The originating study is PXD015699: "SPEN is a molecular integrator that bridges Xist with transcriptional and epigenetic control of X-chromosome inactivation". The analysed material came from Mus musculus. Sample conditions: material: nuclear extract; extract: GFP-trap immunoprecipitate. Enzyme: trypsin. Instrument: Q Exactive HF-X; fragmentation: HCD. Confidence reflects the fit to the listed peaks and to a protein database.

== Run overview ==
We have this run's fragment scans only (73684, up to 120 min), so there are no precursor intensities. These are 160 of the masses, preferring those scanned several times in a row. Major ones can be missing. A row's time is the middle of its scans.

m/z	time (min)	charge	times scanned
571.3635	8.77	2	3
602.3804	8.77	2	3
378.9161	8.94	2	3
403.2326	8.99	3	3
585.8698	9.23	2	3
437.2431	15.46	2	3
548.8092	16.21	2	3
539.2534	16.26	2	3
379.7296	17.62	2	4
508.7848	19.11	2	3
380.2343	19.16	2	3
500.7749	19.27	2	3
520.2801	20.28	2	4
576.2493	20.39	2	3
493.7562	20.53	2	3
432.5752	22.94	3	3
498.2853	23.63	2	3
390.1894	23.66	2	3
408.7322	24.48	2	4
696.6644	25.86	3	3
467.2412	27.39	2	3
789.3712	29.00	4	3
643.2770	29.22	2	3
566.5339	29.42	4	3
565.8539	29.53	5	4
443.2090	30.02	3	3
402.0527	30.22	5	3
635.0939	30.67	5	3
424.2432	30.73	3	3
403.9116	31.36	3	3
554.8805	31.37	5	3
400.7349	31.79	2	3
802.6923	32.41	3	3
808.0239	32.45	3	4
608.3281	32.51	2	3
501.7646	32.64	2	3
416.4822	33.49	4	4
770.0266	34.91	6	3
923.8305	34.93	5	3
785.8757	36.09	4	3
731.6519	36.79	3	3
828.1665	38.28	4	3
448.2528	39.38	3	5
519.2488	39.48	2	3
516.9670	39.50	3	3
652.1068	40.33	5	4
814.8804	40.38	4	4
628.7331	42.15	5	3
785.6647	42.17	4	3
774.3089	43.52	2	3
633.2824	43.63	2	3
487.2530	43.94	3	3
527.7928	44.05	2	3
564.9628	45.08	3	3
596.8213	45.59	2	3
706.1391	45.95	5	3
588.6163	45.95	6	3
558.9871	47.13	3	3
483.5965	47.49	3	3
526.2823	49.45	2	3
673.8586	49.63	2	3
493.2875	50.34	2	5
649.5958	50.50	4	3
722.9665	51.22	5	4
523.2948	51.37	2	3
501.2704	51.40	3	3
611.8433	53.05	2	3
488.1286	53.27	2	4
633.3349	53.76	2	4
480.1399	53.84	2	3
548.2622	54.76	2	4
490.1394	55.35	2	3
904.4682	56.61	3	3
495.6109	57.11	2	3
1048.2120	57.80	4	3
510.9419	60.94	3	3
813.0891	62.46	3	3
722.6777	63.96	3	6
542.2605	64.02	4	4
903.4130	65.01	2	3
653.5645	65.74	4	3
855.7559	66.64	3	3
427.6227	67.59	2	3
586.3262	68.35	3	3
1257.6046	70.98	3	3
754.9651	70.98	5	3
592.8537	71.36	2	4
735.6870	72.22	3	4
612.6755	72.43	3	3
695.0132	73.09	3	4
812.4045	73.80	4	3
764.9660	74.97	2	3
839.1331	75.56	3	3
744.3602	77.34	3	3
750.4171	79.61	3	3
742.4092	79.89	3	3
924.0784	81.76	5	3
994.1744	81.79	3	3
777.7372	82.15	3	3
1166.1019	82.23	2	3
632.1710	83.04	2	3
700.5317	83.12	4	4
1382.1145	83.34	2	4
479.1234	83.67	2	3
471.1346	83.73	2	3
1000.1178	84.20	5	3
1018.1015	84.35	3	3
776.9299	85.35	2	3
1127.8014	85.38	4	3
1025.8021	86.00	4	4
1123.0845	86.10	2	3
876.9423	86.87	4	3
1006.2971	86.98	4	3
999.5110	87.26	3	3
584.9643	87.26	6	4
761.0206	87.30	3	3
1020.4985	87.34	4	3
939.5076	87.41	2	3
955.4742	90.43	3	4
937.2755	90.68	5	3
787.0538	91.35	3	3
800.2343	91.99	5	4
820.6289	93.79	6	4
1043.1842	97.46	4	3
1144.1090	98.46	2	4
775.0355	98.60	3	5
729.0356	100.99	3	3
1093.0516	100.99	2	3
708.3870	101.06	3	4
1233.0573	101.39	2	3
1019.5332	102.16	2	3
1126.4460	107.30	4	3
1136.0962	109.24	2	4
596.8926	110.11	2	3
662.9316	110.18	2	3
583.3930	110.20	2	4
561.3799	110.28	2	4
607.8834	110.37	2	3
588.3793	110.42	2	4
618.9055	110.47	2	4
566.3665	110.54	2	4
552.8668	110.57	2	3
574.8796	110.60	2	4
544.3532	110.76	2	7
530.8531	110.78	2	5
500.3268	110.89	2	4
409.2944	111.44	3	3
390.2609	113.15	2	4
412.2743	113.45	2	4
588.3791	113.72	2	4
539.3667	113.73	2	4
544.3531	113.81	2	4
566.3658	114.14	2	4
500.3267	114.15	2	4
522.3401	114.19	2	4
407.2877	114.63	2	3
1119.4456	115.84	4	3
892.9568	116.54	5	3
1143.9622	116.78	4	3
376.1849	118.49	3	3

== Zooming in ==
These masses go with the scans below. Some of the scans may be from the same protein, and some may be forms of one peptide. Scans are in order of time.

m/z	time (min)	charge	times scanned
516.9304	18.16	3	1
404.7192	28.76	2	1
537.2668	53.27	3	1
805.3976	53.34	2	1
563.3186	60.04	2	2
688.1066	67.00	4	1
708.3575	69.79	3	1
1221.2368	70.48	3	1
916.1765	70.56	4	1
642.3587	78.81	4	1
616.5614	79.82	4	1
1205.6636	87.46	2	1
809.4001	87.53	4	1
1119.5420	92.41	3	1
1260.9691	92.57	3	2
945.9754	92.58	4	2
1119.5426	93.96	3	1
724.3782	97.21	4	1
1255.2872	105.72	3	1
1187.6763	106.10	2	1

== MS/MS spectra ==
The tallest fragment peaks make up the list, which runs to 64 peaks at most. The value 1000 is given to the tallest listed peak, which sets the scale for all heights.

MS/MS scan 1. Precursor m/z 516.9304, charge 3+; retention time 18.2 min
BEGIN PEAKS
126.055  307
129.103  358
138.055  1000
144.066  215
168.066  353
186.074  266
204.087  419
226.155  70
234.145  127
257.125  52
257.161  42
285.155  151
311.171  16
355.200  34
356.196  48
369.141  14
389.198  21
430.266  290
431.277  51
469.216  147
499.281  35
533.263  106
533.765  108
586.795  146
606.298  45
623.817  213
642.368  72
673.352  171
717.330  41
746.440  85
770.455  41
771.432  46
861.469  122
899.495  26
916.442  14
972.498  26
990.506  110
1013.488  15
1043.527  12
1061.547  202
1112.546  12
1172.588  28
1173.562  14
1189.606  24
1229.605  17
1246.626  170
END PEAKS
Proposed peptides:
  VGQAEDSTKPVSK and O-linked sugar of composition HexNAc1 (+203.079 Da), position not fixed by the fragments - probable
Assignments:
* 129.103 = a2
* 138.055 = HexNAc fragment oxonium
* 144.066 = HexNAc fragment oxonium
* 168.066 = HexNAc-2H2O oxonium
* 186.074 = HexNAc-H2O oxonium
* 204.087 = HexNAc oxonium
* 226.155 = internal KP
* 234.145 = y2
* 257.125 = internal GQA
* 257.161 = a3
* 285.155 = b3
* 356.196 = b4
* 430.266 = y4
* 586.795 = y11-NH3++
* 623.817 = y12++
* 673.352 = Y0++
* 746.440 = y7
* 861.469 = y8
* 916.442 = b9
* 972.498 = y9-H2O
* 990.506 = y9
* 1013.488 = b10
* 1043.527 = y10-H2O
* 1061.547 = y10
* 1172.588 = y11-NH3
* 1189.606 = y11
* 1229.605 = y12-NH3
* 1246.626 = y12

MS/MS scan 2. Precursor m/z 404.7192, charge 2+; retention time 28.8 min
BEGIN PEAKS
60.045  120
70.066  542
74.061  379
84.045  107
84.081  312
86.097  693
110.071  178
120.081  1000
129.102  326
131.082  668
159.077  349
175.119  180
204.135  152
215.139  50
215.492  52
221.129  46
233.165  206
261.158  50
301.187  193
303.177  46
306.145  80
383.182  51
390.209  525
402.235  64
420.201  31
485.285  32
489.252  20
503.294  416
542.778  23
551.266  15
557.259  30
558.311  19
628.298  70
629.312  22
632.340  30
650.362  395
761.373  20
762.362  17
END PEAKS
Proposed peptides:
  SAFLSQR - secure
Assignments:
* 60.045 = a1
* 84.045 = imm Q-NH3
* 86.097 = imm L/I
* 120.081 = imm F
* 131.082 = a2
* 159.077 = b2
* 175.119 = y1
* 233.165 = internal FL-CO
* 261.158 = internal FL
* 303.177 = y2
* 306.145 = b3
* 390.209 = y3
* 485.285 = y4-H2O
* 503.294 = y4
* 650.362 = y5

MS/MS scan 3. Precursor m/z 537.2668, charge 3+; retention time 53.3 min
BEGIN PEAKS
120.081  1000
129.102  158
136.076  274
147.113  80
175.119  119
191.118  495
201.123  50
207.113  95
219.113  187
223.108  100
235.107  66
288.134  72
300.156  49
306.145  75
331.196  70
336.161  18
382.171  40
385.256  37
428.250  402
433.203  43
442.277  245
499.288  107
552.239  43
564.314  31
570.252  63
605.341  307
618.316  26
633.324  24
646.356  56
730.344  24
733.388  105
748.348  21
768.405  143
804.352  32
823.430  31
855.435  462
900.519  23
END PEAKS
Proposed peptides:
  AAPGSGTSTFSFAPPSK - probable
Assignments:
* 120.081 = imm F
* 129.102 = y1-H2O
* 147.113 = y1
* 288.134 = internal SFA-H2O
* 306.145 = internal SFA
* 331.196 = y3
* 428.250 = y4
* 499.288 = y5
* 646.356 = y6
* 733.388 = y7

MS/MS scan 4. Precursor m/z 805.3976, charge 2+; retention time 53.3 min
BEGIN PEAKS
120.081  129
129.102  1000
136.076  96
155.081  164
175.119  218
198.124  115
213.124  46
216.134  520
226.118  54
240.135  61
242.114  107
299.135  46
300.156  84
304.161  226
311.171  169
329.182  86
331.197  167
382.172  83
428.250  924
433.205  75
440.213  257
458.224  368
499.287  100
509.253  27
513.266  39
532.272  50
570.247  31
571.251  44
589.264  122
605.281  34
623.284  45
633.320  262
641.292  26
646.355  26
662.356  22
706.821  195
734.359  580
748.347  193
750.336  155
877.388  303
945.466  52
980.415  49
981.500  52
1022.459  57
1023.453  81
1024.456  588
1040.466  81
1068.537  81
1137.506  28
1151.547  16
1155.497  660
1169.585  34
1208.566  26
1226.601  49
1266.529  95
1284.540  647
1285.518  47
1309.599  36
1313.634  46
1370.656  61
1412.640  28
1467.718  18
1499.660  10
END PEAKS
Same neutral mass as scan 3, at another charge and at about the same time. Recurring here: scan 3's y3, y4, y5 and y6.
Proposed peptides:
  AAPGSGTSTFSFAPPSK - secure
Assignments:
* 120.081 = imm F
* 129.102 = y1-H2O
* 216.134 = y2-H2O
* 226.118 = internal APG
* 240.135 = b3
* 242.114 = internal PGS
* 299.135 = internal PGSG
* 331.197 = y3
* 428.250 = y4
* 499.287 = y5
* 646.355 = y6
* 734.359 = y15++
* 981.500 = y9
* 1068.537 = y10
* 1169.585 = y11
* 1226.601 = y12
* 1313.634 = y13
* 1370.656 = y14
* 1467.718 = y15

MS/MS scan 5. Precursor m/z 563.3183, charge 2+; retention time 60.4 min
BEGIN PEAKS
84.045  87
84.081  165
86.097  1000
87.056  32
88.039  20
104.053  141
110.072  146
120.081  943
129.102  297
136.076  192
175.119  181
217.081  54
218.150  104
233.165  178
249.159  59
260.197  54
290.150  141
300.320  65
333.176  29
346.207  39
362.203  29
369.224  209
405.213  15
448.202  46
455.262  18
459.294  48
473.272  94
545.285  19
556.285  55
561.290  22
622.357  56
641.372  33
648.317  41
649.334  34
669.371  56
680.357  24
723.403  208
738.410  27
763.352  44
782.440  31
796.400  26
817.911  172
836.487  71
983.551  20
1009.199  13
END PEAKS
Proposed peptides:
  AAFITYLQAK - secure
Assignments:
* 84.045 = imm Q-NH3
* 84.081 = imm K-NH3
* 86.097 = imm L/I
* 120.081 = imm F
* 129.102 = y1-H2O
* 136.076 = imm Y
* 218.150 = y2
* 290.150 = b3
* 346.207 = y3
* 362.203 = y6++
* 405.213 = internal YLQ
* 459.294 = y4
* 622.357 = y5
* 649.334 = b6-H2O
* 723.403 = y6
* 836.487 = y7
* 983.551 = y8

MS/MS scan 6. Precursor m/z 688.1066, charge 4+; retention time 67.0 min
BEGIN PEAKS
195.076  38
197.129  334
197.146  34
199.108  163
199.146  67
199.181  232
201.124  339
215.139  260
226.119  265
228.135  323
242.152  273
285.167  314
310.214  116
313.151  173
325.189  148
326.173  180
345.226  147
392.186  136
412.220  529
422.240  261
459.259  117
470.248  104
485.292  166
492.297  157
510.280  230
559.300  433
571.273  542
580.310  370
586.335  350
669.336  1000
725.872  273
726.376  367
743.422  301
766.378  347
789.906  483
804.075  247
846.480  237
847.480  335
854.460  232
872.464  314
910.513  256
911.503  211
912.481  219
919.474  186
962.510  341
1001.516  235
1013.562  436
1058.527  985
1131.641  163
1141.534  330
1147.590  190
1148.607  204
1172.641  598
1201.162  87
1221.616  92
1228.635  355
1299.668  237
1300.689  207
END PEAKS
Proposed peptides:
  QRPQWKDSDPVLAGIGEEIAHFQK - secure
Assignments:
* 197.129 = internal PV
* 226.119 = internal PQ
* 228.135 = internal GIG
* 242.152 = internal LAG
* 285.167 = b2
* 310.214 = internal PVL
* 422.240 = y3
* 470.248 = b7++
* 510.280 = b4
* 559.300 = y4
* 571.273 = b9++
* 669.336 = b11++
* 725.872 = b12++
* 726.376 = b12++ isotope
* 743.422 = y6
* 789.906 = b14++
* 854.460 = y7-H2O
* 872.464 = y7
* 1001.516 = y8
* 1058.527 = y9
* 1141.534 = b9
* 1228.635 = y11
* 1299.668 = y12
Probably mixed in: SPQVPAAQQMLNFPEKNKEKPIDLQNFGLR (5+), giving b3 313.151, y3 345.226, b4 412.220, y4 492.297, b6 580.310, y7 847.480, y8 962.510, y10 1172.641

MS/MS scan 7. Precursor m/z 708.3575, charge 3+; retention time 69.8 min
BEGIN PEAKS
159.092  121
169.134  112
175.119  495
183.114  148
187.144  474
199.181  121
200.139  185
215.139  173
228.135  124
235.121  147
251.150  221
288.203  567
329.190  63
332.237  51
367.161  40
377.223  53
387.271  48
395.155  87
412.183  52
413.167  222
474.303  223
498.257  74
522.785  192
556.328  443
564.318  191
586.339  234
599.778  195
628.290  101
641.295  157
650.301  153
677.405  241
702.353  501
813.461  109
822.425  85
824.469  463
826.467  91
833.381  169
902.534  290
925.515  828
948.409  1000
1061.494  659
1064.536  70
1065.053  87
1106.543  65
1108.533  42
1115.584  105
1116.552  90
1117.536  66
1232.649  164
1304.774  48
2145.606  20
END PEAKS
Proposed peptides:
  MLRTESDDLHTFLFEIR - secure
Assignments:
* 175.119 = y1
* 251.150 = internal LH
* 288.203 = y2
* 522.785 = y8-H2O++
* 564.318 = y4
* 599.778 = b10++
* 641.295 = b11-H2O++
* 650.301 = b11++
* 677.405 = y5
* 702.353 = precursor-H2O+++
* 824.469 = y6
* 833.381 = b7
* 925.515 = y7
* 948.409 = b8
* 1061.494 = b9

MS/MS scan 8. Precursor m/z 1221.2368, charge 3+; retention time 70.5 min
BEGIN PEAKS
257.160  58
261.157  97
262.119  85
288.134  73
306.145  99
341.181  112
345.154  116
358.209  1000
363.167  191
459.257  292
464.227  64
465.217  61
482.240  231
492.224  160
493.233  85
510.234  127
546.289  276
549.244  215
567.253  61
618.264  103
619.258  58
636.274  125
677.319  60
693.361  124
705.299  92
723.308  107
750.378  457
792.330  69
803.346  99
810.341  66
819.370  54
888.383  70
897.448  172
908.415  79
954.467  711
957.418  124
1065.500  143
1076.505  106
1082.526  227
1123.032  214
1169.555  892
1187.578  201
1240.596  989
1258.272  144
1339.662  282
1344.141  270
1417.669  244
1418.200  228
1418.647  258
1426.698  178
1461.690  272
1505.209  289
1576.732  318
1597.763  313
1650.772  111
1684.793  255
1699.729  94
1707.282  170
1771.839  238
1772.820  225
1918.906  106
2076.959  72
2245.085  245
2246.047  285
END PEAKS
Proposed peptides:
  TFGGFGSSSFGEQKPAGTFSSGGGSVASQGFGFSTPNK - secure
Assignments:
* 257.160 = internal QK
* 261.157 = y2
* 262.119 = internal FGG
* 288.134 = b3-H2O
* 306.145 = b3
* 341.181 = y3-NH3
* 345.154 = b4-H2O
* 358.209 = y3
* 363.167 = b4
* 459.257 = y4
* 482.240 = a5
* 492.224 = b5-H2O
* 510.234 = b5
* 546.289 = y5
* 549.244 = b6-H2O
* 567.253 = b6
* 636.274 = b7-H2O
* 693.361 = y6
* 723.308 = b8-H2O
* 750.378 = y7
* 810.341 = b9-H2O
* 897.448 = y8
* 954.467 = y9
* 957.418 = b10-H2O
* 1065.500 = y10-NH3
* 1082.526 = y10
* 1123.032 = y24++
* 1169.555 = y11
* 1240.596 = y12
* 1339.662 = y13
* 1344.141 = y28++
* 1417.669 = y29++
* 1426.698 = y14
* 1576.732 = y33++
* 1597.763 = y17
* 1684.793 = y18
* 1707.282 = y36++
* 1771.839 = y19
* 1918.906 = y20
* 2076.959 = y22

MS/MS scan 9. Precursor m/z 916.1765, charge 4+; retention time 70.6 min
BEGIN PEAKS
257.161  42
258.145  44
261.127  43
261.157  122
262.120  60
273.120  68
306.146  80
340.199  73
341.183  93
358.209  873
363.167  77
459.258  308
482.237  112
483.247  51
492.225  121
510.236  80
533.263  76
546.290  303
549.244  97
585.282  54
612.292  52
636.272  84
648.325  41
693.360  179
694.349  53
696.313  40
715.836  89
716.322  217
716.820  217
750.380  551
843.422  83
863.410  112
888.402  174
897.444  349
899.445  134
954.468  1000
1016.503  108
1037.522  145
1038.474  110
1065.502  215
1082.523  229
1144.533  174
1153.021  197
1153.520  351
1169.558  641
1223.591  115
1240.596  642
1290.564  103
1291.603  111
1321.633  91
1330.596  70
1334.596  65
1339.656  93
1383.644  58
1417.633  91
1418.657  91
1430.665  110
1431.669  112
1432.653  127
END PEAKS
Same neutral mass as scan 8, in a different charge state and at about the same time. The peaks in common include scan 8's y6, y7, y8, y9, y10, y11, y12 and y13.
Proposed peptides:
  TFGGFGSSSFGEQKPAGTFSSGGGSVASQGFGFSTPNK - probable
Assignments:
* 257.161 = internal QK
* 258.145 = internal SVA
* 261.157 = y2
* 262.120 = internal FGG
* 273.120 = internal SQG
* 306.146 = b3
* 340.199 = y3-H2O
* 341.183 = y3-NH3
* 358.209 = y3
* 363.167 = b4
* 459.258 = y4
* 482.237 = a5
* 492.225 = b5-H2O
* 510.236 = b5
* 533.263 = y10-NH3++
* 546.290 = y5
* 549.244 = b6-H2O
* 585.282 = y11++
* 612.292 = y12-NH3++
* 636.272 = b7-H2O
* 693.360 = y6
* 750.380 = y7
* 863.410 = b18-H2O++
* 897.444 = y8
* 954.468 = y9
* 1065.502 = y10-NH3
* 1082.523 = y10
* 1153.021 = b25-H2O++
* 1153.520 = b25-NH3++
* 1169.558 = y11
* 1240.596 = y12
* 1321.633 = y13-H2O
* 1339.656 = y13
* 1417.633 = b14

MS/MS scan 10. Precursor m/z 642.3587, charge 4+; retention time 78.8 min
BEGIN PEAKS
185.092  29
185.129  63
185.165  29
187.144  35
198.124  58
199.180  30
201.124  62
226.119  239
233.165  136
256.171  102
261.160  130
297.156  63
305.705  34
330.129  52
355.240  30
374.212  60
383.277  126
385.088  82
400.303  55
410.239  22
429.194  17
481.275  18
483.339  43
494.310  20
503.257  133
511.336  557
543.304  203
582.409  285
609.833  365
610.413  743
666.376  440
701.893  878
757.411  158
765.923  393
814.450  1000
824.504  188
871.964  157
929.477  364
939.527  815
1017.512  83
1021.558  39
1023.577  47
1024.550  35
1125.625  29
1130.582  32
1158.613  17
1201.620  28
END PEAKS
Proposed peptides:
  RLLQVVDDPQALAIFLRDEQAR - secure
Assignments:
* 185.129 = internal AL
* 198.124 = internal PQ-CO
* 226.119 = internal PQ
* 233.165 = internal IF-CO
* 256.171 = b4++
* 261.160 = internal IF
* 297.156 = internal PQA
* 305.705 = b5++
* 330.129 = internal VDD
* 355.240 = b6++
* 374.212 = y3
* 383.277 = b3
* 410.239 = internal PQAL
* 481.275 = internal PQALA
* 483.339 = a4
* 494.310 = b4-NH3
* 503.257 = y4
* 511.336 = b4
* 543.304 = y14+++
* 609.833 = y10++
* 666.376 = y11++
* 701.893 = y12++
* 757.411 = y13-NH3++
* 765.923 = y13++
* 814.450 = y14++
* 824.504 = b7
* 871.964 = y15++
* 929.477 = y16++
* 939.527 = b8
* 1017.512 = y8-NH3
* 1023.577 = b18-H2O++

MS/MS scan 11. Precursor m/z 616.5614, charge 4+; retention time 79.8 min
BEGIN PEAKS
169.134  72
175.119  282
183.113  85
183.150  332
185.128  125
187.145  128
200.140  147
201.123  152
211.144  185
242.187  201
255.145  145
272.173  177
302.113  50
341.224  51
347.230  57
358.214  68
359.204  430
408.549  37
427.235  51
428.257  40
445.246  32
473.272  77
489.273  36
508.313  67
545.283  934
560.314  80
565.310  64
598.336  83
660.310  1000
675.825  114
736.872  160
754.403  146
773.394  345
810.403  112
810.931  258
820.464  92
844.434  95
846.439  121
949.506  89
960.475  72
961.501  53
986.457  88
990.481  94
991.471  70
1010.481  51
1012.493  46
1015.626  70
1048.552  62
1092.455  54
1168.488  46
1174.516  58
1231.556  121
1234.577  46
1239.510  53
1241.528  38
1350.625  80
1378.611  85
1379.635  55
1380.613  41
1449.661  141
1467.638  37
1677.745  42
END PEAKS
Proposed peptides:
  IKPIFSFAGHMGEGFALDWSPR - probable
Assignments:
* 175.119 = y1
* 183.150 = internal PI-CO
* 185.128 = internal AL
* 211.144 = internal PI
* 242.187 = b2
* 255.145 = y2-NH3
* 272.173 = y2
* 302.113 = internal DW
* 358.214 = internal PIF
* 359.204 = y3
* 445.246 = internal PIFS
* 545.283 = y4
* 660.310 = y5
* 736.872 = b14++
* 773.394 = y6
* 810.403 = b15++
* 844.434 = y7
* 1234.577 = y11

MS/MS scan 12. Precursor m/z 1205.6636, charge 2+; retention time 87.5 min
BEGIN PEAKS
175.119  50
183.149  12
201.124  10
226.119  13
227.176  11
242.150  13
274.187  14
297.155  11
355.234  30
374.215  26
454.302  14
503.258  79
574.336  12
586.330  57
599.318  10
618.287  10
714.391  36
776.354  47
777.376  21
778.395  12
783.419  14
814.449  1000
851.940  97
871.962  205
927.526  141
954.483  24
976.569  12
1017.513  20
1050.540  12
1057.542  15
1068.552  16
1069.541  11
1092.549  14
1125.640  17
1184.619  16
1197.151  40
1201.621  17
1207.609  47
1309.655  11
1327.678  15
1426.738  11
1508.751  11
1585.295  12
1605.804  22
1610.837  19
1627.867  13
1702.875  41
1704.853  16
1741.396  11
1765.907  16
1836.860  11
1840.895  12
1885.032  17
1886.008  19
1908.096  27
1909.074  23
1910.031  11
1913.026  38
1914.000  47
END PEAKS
Relative to scan 10, this peptide measures about 156.09 Da lighter. The peaks in common include that scan's y3, y4, y14++ and y15++. Moved by the same mass: that scan's b4 to 355.234 (b3 here), b8 to 783.419 (b7 here).
Proposed peptides:
  LLQVVDDPQALAIFLRDEQAR - probable
Assignments:
* 175.119 = y1
* 226.119 = internal PQ
* 227.176 = b2
* 242.150 = internal LQ
* 297.155 = internal PQA
* 355.234 = b3
* 374.215 = y3
* 454.302 = b4
* 503.258 = y4
* 618.287 = y5
* 783.419 = b7
* 814.449 = y14++
* 871.962 = y15++
* 1017.513 = y8-NH3
* 1197.151 = precursor-NH3++
* 1201.621 = y10-NH3

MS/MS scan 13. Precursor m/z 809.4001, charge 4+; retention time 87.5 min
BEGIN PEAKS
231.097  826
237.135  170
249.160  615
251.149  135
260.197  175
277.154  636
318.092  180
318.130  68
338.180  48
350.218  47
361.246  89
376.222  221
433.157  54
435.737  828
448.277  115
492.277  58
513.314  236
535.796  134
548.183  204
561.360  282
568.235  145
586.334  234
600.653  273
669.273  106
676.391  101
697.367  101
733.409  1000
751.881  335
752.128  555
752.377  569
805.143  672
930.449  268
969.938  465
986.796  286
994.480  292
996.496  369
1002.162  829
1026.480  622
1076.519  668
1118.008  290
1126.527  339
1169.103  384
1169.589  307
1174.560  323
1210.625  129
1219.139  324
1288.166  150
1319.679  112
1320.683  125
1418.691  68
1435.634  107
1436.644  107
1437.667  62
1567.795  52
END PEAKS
Proposed peptides:
  TESDDLHTFLFEIRETTESLHGDISTLK - secure
Assignments:
* 231.097 = b2
* 251.149 = internal LH
* 260.197 = y2
* 318.092 = internal SDD
* 318.130 = b3
* 338.180 = internal SLH
* 361.246 = y3
* 433.157 = b4
* 435.737 = y8++
* 448.277 = y4
* 492.277 = y9++
* 535.796 = y10++
* 548.183 = b5
* 561.360 = y5
* 600.653 = y16+++
* 676.391 = y6
* 733.409 = y7
* 751.881 = y26++++
* 752.128 = y26++++ isotope
* 752.377 = y26++++ 2nd isotope
* 805.143 = precursor-NH3++++
* 1002.162 = y26+++
* 1118.008 = b19-NH3++
* 1126.527 = b19++
* 1174.560 = b20-NH3++
* 1210.625 = y21-NH3++
* 1219.139 = y21++
* 1435.634 = b12
* 1436.644 = b12 isotope
* 1437.667 = b25++

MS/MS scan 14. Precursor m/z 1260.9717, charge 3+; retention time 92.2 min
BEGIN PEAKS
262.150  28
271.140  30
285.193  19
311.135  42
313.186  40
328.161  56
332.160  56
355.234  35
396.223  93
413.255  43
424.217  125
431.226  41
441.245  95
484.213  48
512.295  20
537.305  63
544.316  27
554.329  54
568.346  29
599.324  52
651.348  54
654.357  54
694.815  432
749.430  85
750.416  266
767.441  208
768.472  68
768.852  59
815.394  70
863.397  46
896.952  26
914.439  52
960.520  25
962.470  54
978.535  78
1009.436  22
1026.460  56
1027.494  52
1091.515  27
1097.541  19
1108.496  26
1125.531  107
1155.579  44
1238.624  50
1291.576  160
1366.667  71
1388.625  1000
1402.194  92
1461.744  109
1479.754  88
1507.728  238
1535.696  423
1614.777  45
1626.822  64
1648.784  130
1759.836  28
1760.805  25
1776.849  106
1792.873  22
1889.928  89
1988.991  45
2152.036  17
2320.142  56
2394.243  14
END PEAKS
Proposed peptides:
  QAAGIINVPNPGSNQPAYVLQIFPPCEFSESHLSR - probable
Assignments:
* 262.150 = y2
* 271.140 = b3
* 311.135 = b4-NH3
* 313.186 = internal AAGI
* 328.161 = b4
* 332.160 = internal PAY
* 355.234 = internal LQI
* 424.217 = b5-NH3
* 431.226 = internal PAYV
* 441.245 = b5
* 484.213 = internal PGSNQ
* 512.295 = y4
* 537.305 = b6-NH3
* 544.316 = internal PAYVL
* 554.329 = b6
* 599.324 = y5
* 651.348 = b7-NH3
* 694.815 = y12++
* 749.430 = b8-H2O
* 750.416 = b8-NH3
* 767.441 = b8
* 815.394 = y7
* 960.520 = b10-H2O
* 962.470 = y8
* 978.535 = b10
* 1091.515 = y9
* 1291.576 = y11
* 1388.625 = y12
* 1461.744 = b15
* 1507.728 = y27++
* 1535.696 = y13
* 1648.784 = y14
* 1776.849 = y15
* 1889.928 = y16
* 1988.991 = y17
* 2152.036 = y18
* 2320.142 = y20

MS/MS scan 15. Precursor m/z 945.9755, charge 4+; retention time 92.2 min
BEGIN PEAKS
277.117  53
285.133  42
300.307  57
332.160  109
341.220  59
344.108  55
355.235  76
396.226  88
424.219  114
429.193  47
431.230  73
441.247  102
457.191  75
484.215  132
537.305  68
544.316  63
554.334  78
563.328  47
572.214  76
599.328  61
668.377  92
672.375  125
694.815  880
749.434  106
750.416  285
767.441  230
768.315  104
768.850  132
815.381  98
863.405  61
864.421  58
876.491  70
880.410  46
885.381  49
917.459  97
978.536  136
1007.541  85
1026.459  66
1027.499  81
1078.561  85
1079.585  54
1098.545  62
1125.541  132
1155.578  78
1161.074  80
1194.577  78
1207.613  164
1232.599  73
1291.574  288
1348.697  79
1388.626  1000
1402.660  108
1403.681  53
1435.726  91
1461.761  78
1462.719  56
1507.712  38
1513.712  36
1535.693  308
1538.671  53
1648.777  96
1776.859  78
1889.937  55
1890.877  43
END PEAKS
The same neutral mass as scan 14, at another charge and at about the same time. The peaks in common include that scan's y11, y12, y12++, y13, y14, y15, y16 and y27++.
Proposed peptides:
  QAAGIINVPNPGSNQPAYVLQIFPPCEFSESHLSR - probable
Assignments:
* 277.117 = internal EF
* 332.160 = internal PAY
* 341.220 = internal IIN
* 355.235 = internal LQI
* 424.219 = b5-NH3
* 431.230 = internal PAYV
* 441.247 = b5
* 484.215 = internal PGSNQ
* 537.305 = b6-NH3
* 544.316 = internal PAYVL
* 554.334 = b6
* 599.328 = y5
* 668.377 = b7
* 672.375 = internal PAYVLQ
* 694.815 = y12++
* 749.434 = b8-H2O
* 750.416 = b8-NH3
* 767.441 = b8
* 880.410 = y15-NH3++
* 978.536 = b10
* 1291.574 = y11
* 1388.626 = y12
* 1461.761 = b15
* 1507.712 = y27++
* 1535.693 = y13
* 1648.777 = y14
* 1776.859 = y15
* 1889.937 = y16

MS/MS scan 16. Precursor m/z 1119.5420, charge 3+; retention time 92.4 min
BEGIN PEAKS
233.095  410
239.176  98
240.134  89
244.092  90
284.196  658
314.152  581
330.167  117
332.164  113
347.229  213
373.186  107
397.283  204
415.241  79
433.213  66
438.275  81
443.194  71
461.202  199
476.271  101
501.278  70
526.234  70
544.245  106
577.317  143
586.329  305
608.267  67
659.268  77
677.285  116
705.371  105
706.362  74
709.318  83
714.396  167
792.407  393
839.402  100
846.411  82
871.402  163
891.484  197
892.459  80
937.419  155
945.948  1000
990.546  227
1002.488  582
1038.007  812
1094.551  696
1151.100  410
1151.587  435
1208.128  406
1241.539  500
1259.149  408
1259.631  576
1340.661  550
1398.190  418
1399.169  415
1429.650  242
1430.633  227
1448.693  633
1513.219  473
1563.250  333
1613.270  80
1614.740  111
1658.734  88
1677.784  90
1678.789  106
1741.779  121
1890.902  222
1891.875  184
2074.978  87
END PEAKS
Proposed peptides:
  MTVETDYCLLLALPCGRDQEDVVSQTESLK - secure
Assignments:
* 233.095 = b2
* 244.092 = internal DQ
* 314.152 = b3-H2O
* 330.167 = internal TVE
* 332.164 = b3
* 347.229 = y3
* 433.213 = a4
* 443.194 = b4-H2O
* 461.202 = b4
* 476.271 = y4
* 544.245 = b5-H2O
* 577.317 = y5
* 659.268 = b6-H2O
* 677.285 = b6
* 705.371 = y6
* 792.407 = y7
* 891.484 = y8
* 937.419 = y17-NH3++
* 945.948 = y17++
* 990.546 = y9
* 1002.488 = y18++
* 1038.007 = y19++
* 1094.551 = y20++
* 1151.100 = y21++
* 1259.149 = y23++
* 1340.661 = y24++
* 1398.190 = y25++
* 1448.693 = y26++
* 1513.219 = y27++
* 1613.270 = y29++
* 1890.902 = y17
* 2074.978 = y19

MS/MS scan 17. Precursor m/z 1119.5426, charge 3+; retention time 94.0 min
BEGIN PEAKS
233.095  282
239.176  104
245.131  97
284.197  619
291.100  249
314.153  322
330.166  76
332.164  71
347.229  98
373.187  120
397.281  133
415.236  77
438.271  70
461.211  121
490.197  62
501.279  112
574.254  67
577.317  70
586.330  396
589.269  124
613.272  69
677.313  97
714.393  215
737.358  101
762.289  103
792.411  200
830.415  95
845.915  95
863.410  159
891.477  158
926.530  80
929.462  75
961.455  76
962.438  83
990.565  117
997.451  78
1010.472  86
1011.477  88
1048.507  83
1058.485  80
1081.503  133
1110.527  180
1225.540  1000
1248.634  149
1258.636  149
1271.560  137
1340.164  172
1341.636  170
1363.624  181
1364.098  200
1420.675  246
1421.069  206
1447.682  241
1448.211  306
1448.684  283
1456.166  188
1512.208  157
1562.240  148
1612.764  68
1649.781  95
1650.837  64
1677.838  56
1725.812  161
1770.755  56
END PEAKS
The same precursor as scan 16, but 2 min later. Shared peaks include that scan's b2, b3, b4, y3, y5, y7 and y8.
Proposed peptides:
  MTVETDYCLLLALPCGRDQEDVVSQTESLK - probable
Assignments:
* 233.095 = b2
* 314.153 = b3-H2O
* 332.164 = b3
* 347.229 = y3
* 461.211 = b4
* 577.317 = y5
* 792.411 = y7
* 845.915 = y15++
* 891.477 = y8

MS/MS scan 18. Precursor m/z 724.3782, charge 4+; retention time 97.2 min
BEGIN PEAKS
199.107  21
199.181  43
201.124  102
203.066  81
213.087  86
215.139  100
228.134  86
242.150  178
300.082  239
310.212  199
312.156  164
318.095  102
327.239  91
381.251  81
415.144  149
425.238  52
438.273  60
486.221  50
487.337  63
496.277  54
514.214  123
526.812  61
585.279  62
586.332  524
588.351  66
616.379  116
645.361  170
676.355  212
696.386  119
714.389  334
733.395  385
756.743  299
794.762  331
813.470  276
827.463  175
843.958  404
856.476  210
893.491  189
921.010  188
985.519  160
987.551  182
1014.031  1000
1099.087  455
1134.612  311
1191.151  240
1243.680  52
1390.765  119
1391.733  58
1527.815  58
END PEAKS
Proposed peptides:
  DSDPVLAGIGEEIAHFQKELEELKAR - secure
Assignments:
* 203.066 = b2
* 213.087 = internal DP
* 228.134 = internal GIG
* 242.150 = internal LAG
* 300.082 = b3-H2O
* 310.212 = internal PVL
* 312.156 = internal DPV
* 318.095 = b3
* 381.251 = internal PVLA
* 415.144 = b4
* 425.238 = internal DPVL
* 438.273 = internal PVLAG
* 486.221 = a5
* 487.337 = y4
* 514.214 = b5
* 616.379 = y5
* 676.355 = y17+++
* 756.743 = y20+++
* 827.463 = y22+++
* 856.476 = y14++
* 921.010 = y15++
* 985.519 = y16++
* 987.551 = y8
* 1014.031 = y17++
* 1099.087 = y19++
* 1134.612 = y20++
* 1191.151 = y21++
* 1243.680 = y10
* 1390.765 = y11
* 1527.815 = y12

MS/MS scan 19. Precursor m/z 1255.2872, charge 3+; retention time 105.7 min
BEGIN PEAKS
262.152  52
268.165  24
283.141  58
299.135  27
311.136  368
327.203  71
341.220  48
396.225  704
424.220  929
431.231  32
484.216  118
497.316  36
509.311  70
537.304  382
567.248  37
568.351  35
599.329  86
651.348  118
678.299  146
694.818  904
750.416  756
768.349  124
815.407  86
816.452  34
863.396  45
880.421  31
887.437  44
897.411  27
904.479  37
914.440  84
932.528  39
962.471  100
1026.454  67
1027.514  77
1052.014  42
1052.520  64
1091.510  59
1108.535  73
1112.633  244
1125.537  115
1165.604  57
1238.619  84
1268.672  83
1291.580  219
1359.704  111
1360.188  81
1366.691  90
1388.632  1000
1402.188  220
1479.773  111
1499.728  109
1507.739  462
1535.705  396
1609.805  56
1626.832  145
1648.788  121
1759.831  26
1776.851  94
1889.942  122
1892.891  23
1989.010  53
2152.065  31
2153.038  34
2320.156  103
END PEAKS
Compared with scan 15, this peptide measures about 17.03 Da lighter. Shared peaks include that scan's y11, y12, y12++, y13, y14, y15, y16 and y27++. Moved by the same mass: scan 15's b5 to 424.220, b6 to 537.304, b7 to 651.348, b8 to 750.416.
Proposed peptides:
  (pyro)-QAAGIINVPNPGSNQPAYVLQIFPPCEFSESHLSR - secure
Assignments:
* 262.152 = y2
* 283.141 = a4
* 311.136 = b4
* 327.203 = internal INV
* 341.220 = internal IIN
* 396.225 = a5
* 424.220 = b5
* 431.231 = internal PAYV
* 484.216 = internal PGSNQ
* 509.311 = a6
* 537.304 = b6
* 599.329 = y5
* 651.348 = b7
* 694.818 = y12++
* 750.416 = b8
* 768.349 = y13++
* 815.407 = y7
* 880.421 = y15-NH3++
* 962.471 = y8
* 1091.510 = y9
* 1291.580 = y11
* 1388.632 = y12
* 1402.188 = y25++
* 1507.739 = y27++
* 1535.705 = y13
* 1648.788 = y14
* 1759.831 = y15-NH3
* 1776.851 = y15
* 1889.942 = y16
* 1989.010 = y17
* 2152.065 = y18
* 2320.156 = y20

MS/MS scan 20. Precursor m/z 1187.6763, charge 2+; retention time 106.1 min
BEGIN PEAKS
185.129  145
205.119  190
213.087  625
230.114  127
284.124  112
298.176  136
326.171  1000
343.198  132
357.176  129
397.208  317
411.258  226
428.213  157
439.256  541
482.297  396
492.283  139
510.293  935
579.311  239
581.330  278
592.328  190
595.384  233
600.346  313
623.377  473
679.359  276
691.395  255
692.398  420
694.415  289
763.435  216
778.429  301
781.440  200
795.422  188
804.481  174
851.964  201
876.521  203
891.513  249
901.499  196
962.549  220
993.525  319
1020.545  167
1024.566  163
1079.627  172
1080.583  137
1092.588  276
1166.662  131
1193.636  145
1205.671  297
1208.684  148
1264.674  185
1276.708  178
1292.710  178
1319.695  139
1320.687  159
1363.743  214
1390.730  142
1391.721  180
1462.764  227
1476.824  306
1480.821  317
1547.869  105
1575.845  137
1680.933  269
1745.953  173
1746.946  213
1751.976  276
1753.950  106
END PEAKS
Proposed peptides:
  LAPDLLASISNISPHLMIVIASV - probable
Assignments:
* 185.129 = b2
* 205.119 = y2
* 284.124 = internal APD
* 298.176 = internal ISP
* 326.171 = internal PDL
* 397.208 = b4
* 439.256 = internal PDLL
* 482.297 = a5
* 492.283 = b5-H2O
* 510.293 = b5
* 592.328 = internal PHLMI
* 595.384 = a6
* 623.377 = b6
* 691.395 = internal PHLMIV
* 694.415 = b7
* 763.435 = b8-H2O
* 781.440 = b8
* 876.521 = b9-H2O
* 1079.627 = y10
* 1166.662 = y11
* 1208.684 = b12
* 1480.821 = y14
* 1680.933 = y16
* 1751.976 = y17

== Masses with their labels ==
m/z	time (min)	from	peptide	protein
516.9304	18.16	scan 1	VGQAEDSTKPVSK + O-linked sugar of composition HexNAc1 (+203.079 Da) (site open)	Nup214
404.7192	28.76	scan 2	SAFLSQR	Nup214
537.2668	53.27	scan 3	AAPGSGTSTFSFAPPSK	Nup214
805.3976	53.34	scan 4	AAPGSGTSTFSFAPPSK	Nup214
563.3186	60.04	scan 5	AAFITYLQAK	Spen
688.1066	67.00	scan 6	QRPQWKDSDPVLAGIGEEIAHFQK	Nup214
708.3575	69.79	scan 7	MLRTESDDLHTFLFEIR	Nup214
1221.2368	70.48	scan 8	TFGGFGSSSFGEQKPAGTFSSGGGSVASQGFGFSTPNK	Nup214
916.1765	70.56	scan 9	TFGGFGSSSFGEQKPAGTFSSGGGSVASQGFGFSTPNK	Nup214
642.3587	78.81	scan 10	RLLQVVDDPQALAIFLRDEQAR	Grwd1
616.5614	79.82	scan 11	IKPIFSFAGHMGEGFALDWSPR	Grwd1
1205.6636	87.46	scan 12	LLQVVDDPQALAIFLRDEQAR	Grwd1
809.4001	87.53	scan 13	TESDDLHTFLFEIRETTESLHGDISTLK	Nup214
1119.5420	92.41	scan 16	MTVETDYCLLLALPCGRDQEDVVSQTESLK	Spen
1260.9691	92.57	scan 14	QAAGIINVPNPGSNQPAYVLQIFPPCEFSESHLSR	Spen
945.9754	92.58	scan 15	QAAGIINVPNPGSNQPAYVLQIFPPCEFSESHLSR	Spen
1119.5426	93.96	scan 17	MTVETDYCLLLALPCGRDQEDVVSQTESLK	Spen
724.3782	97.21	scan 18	DSDPVLAGIGEEIAHFQKELEELKAR	Nup214
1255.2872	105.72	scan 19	(pyro)-QAAGIINVPNPGSNQPAYVLQIFPPCEFSESHLSR	Spen
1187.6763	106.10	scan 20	LAPDLLASISNISPHLMIVIASV	Spen

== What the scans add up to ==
- Scans 1, 2, 3, 4, 6, 7, 8, 9, 13 and 18: 8 peptides of Nuclear pore complex protein Nup214 (Nup214, Q80U93). These scans cover residues 509-525, 686-717, 733-763, 960-966, 1351-1363 and 1924-1961 of its 2085 residues.
- Scans 5, 14, 15, 16, 17, 19 and 20: 4 peptides of Msx2-interacting protein (Spen, Q62504). These scans cover residues 3547-3644 of its 3644 residues.
- Scans 10, 11 and 12: 3 peptides of Glutamate-rich WD repeat-containing protein 1 (Grwd1, Q810D6). These scans cover residues 182-225 of its 446 residues.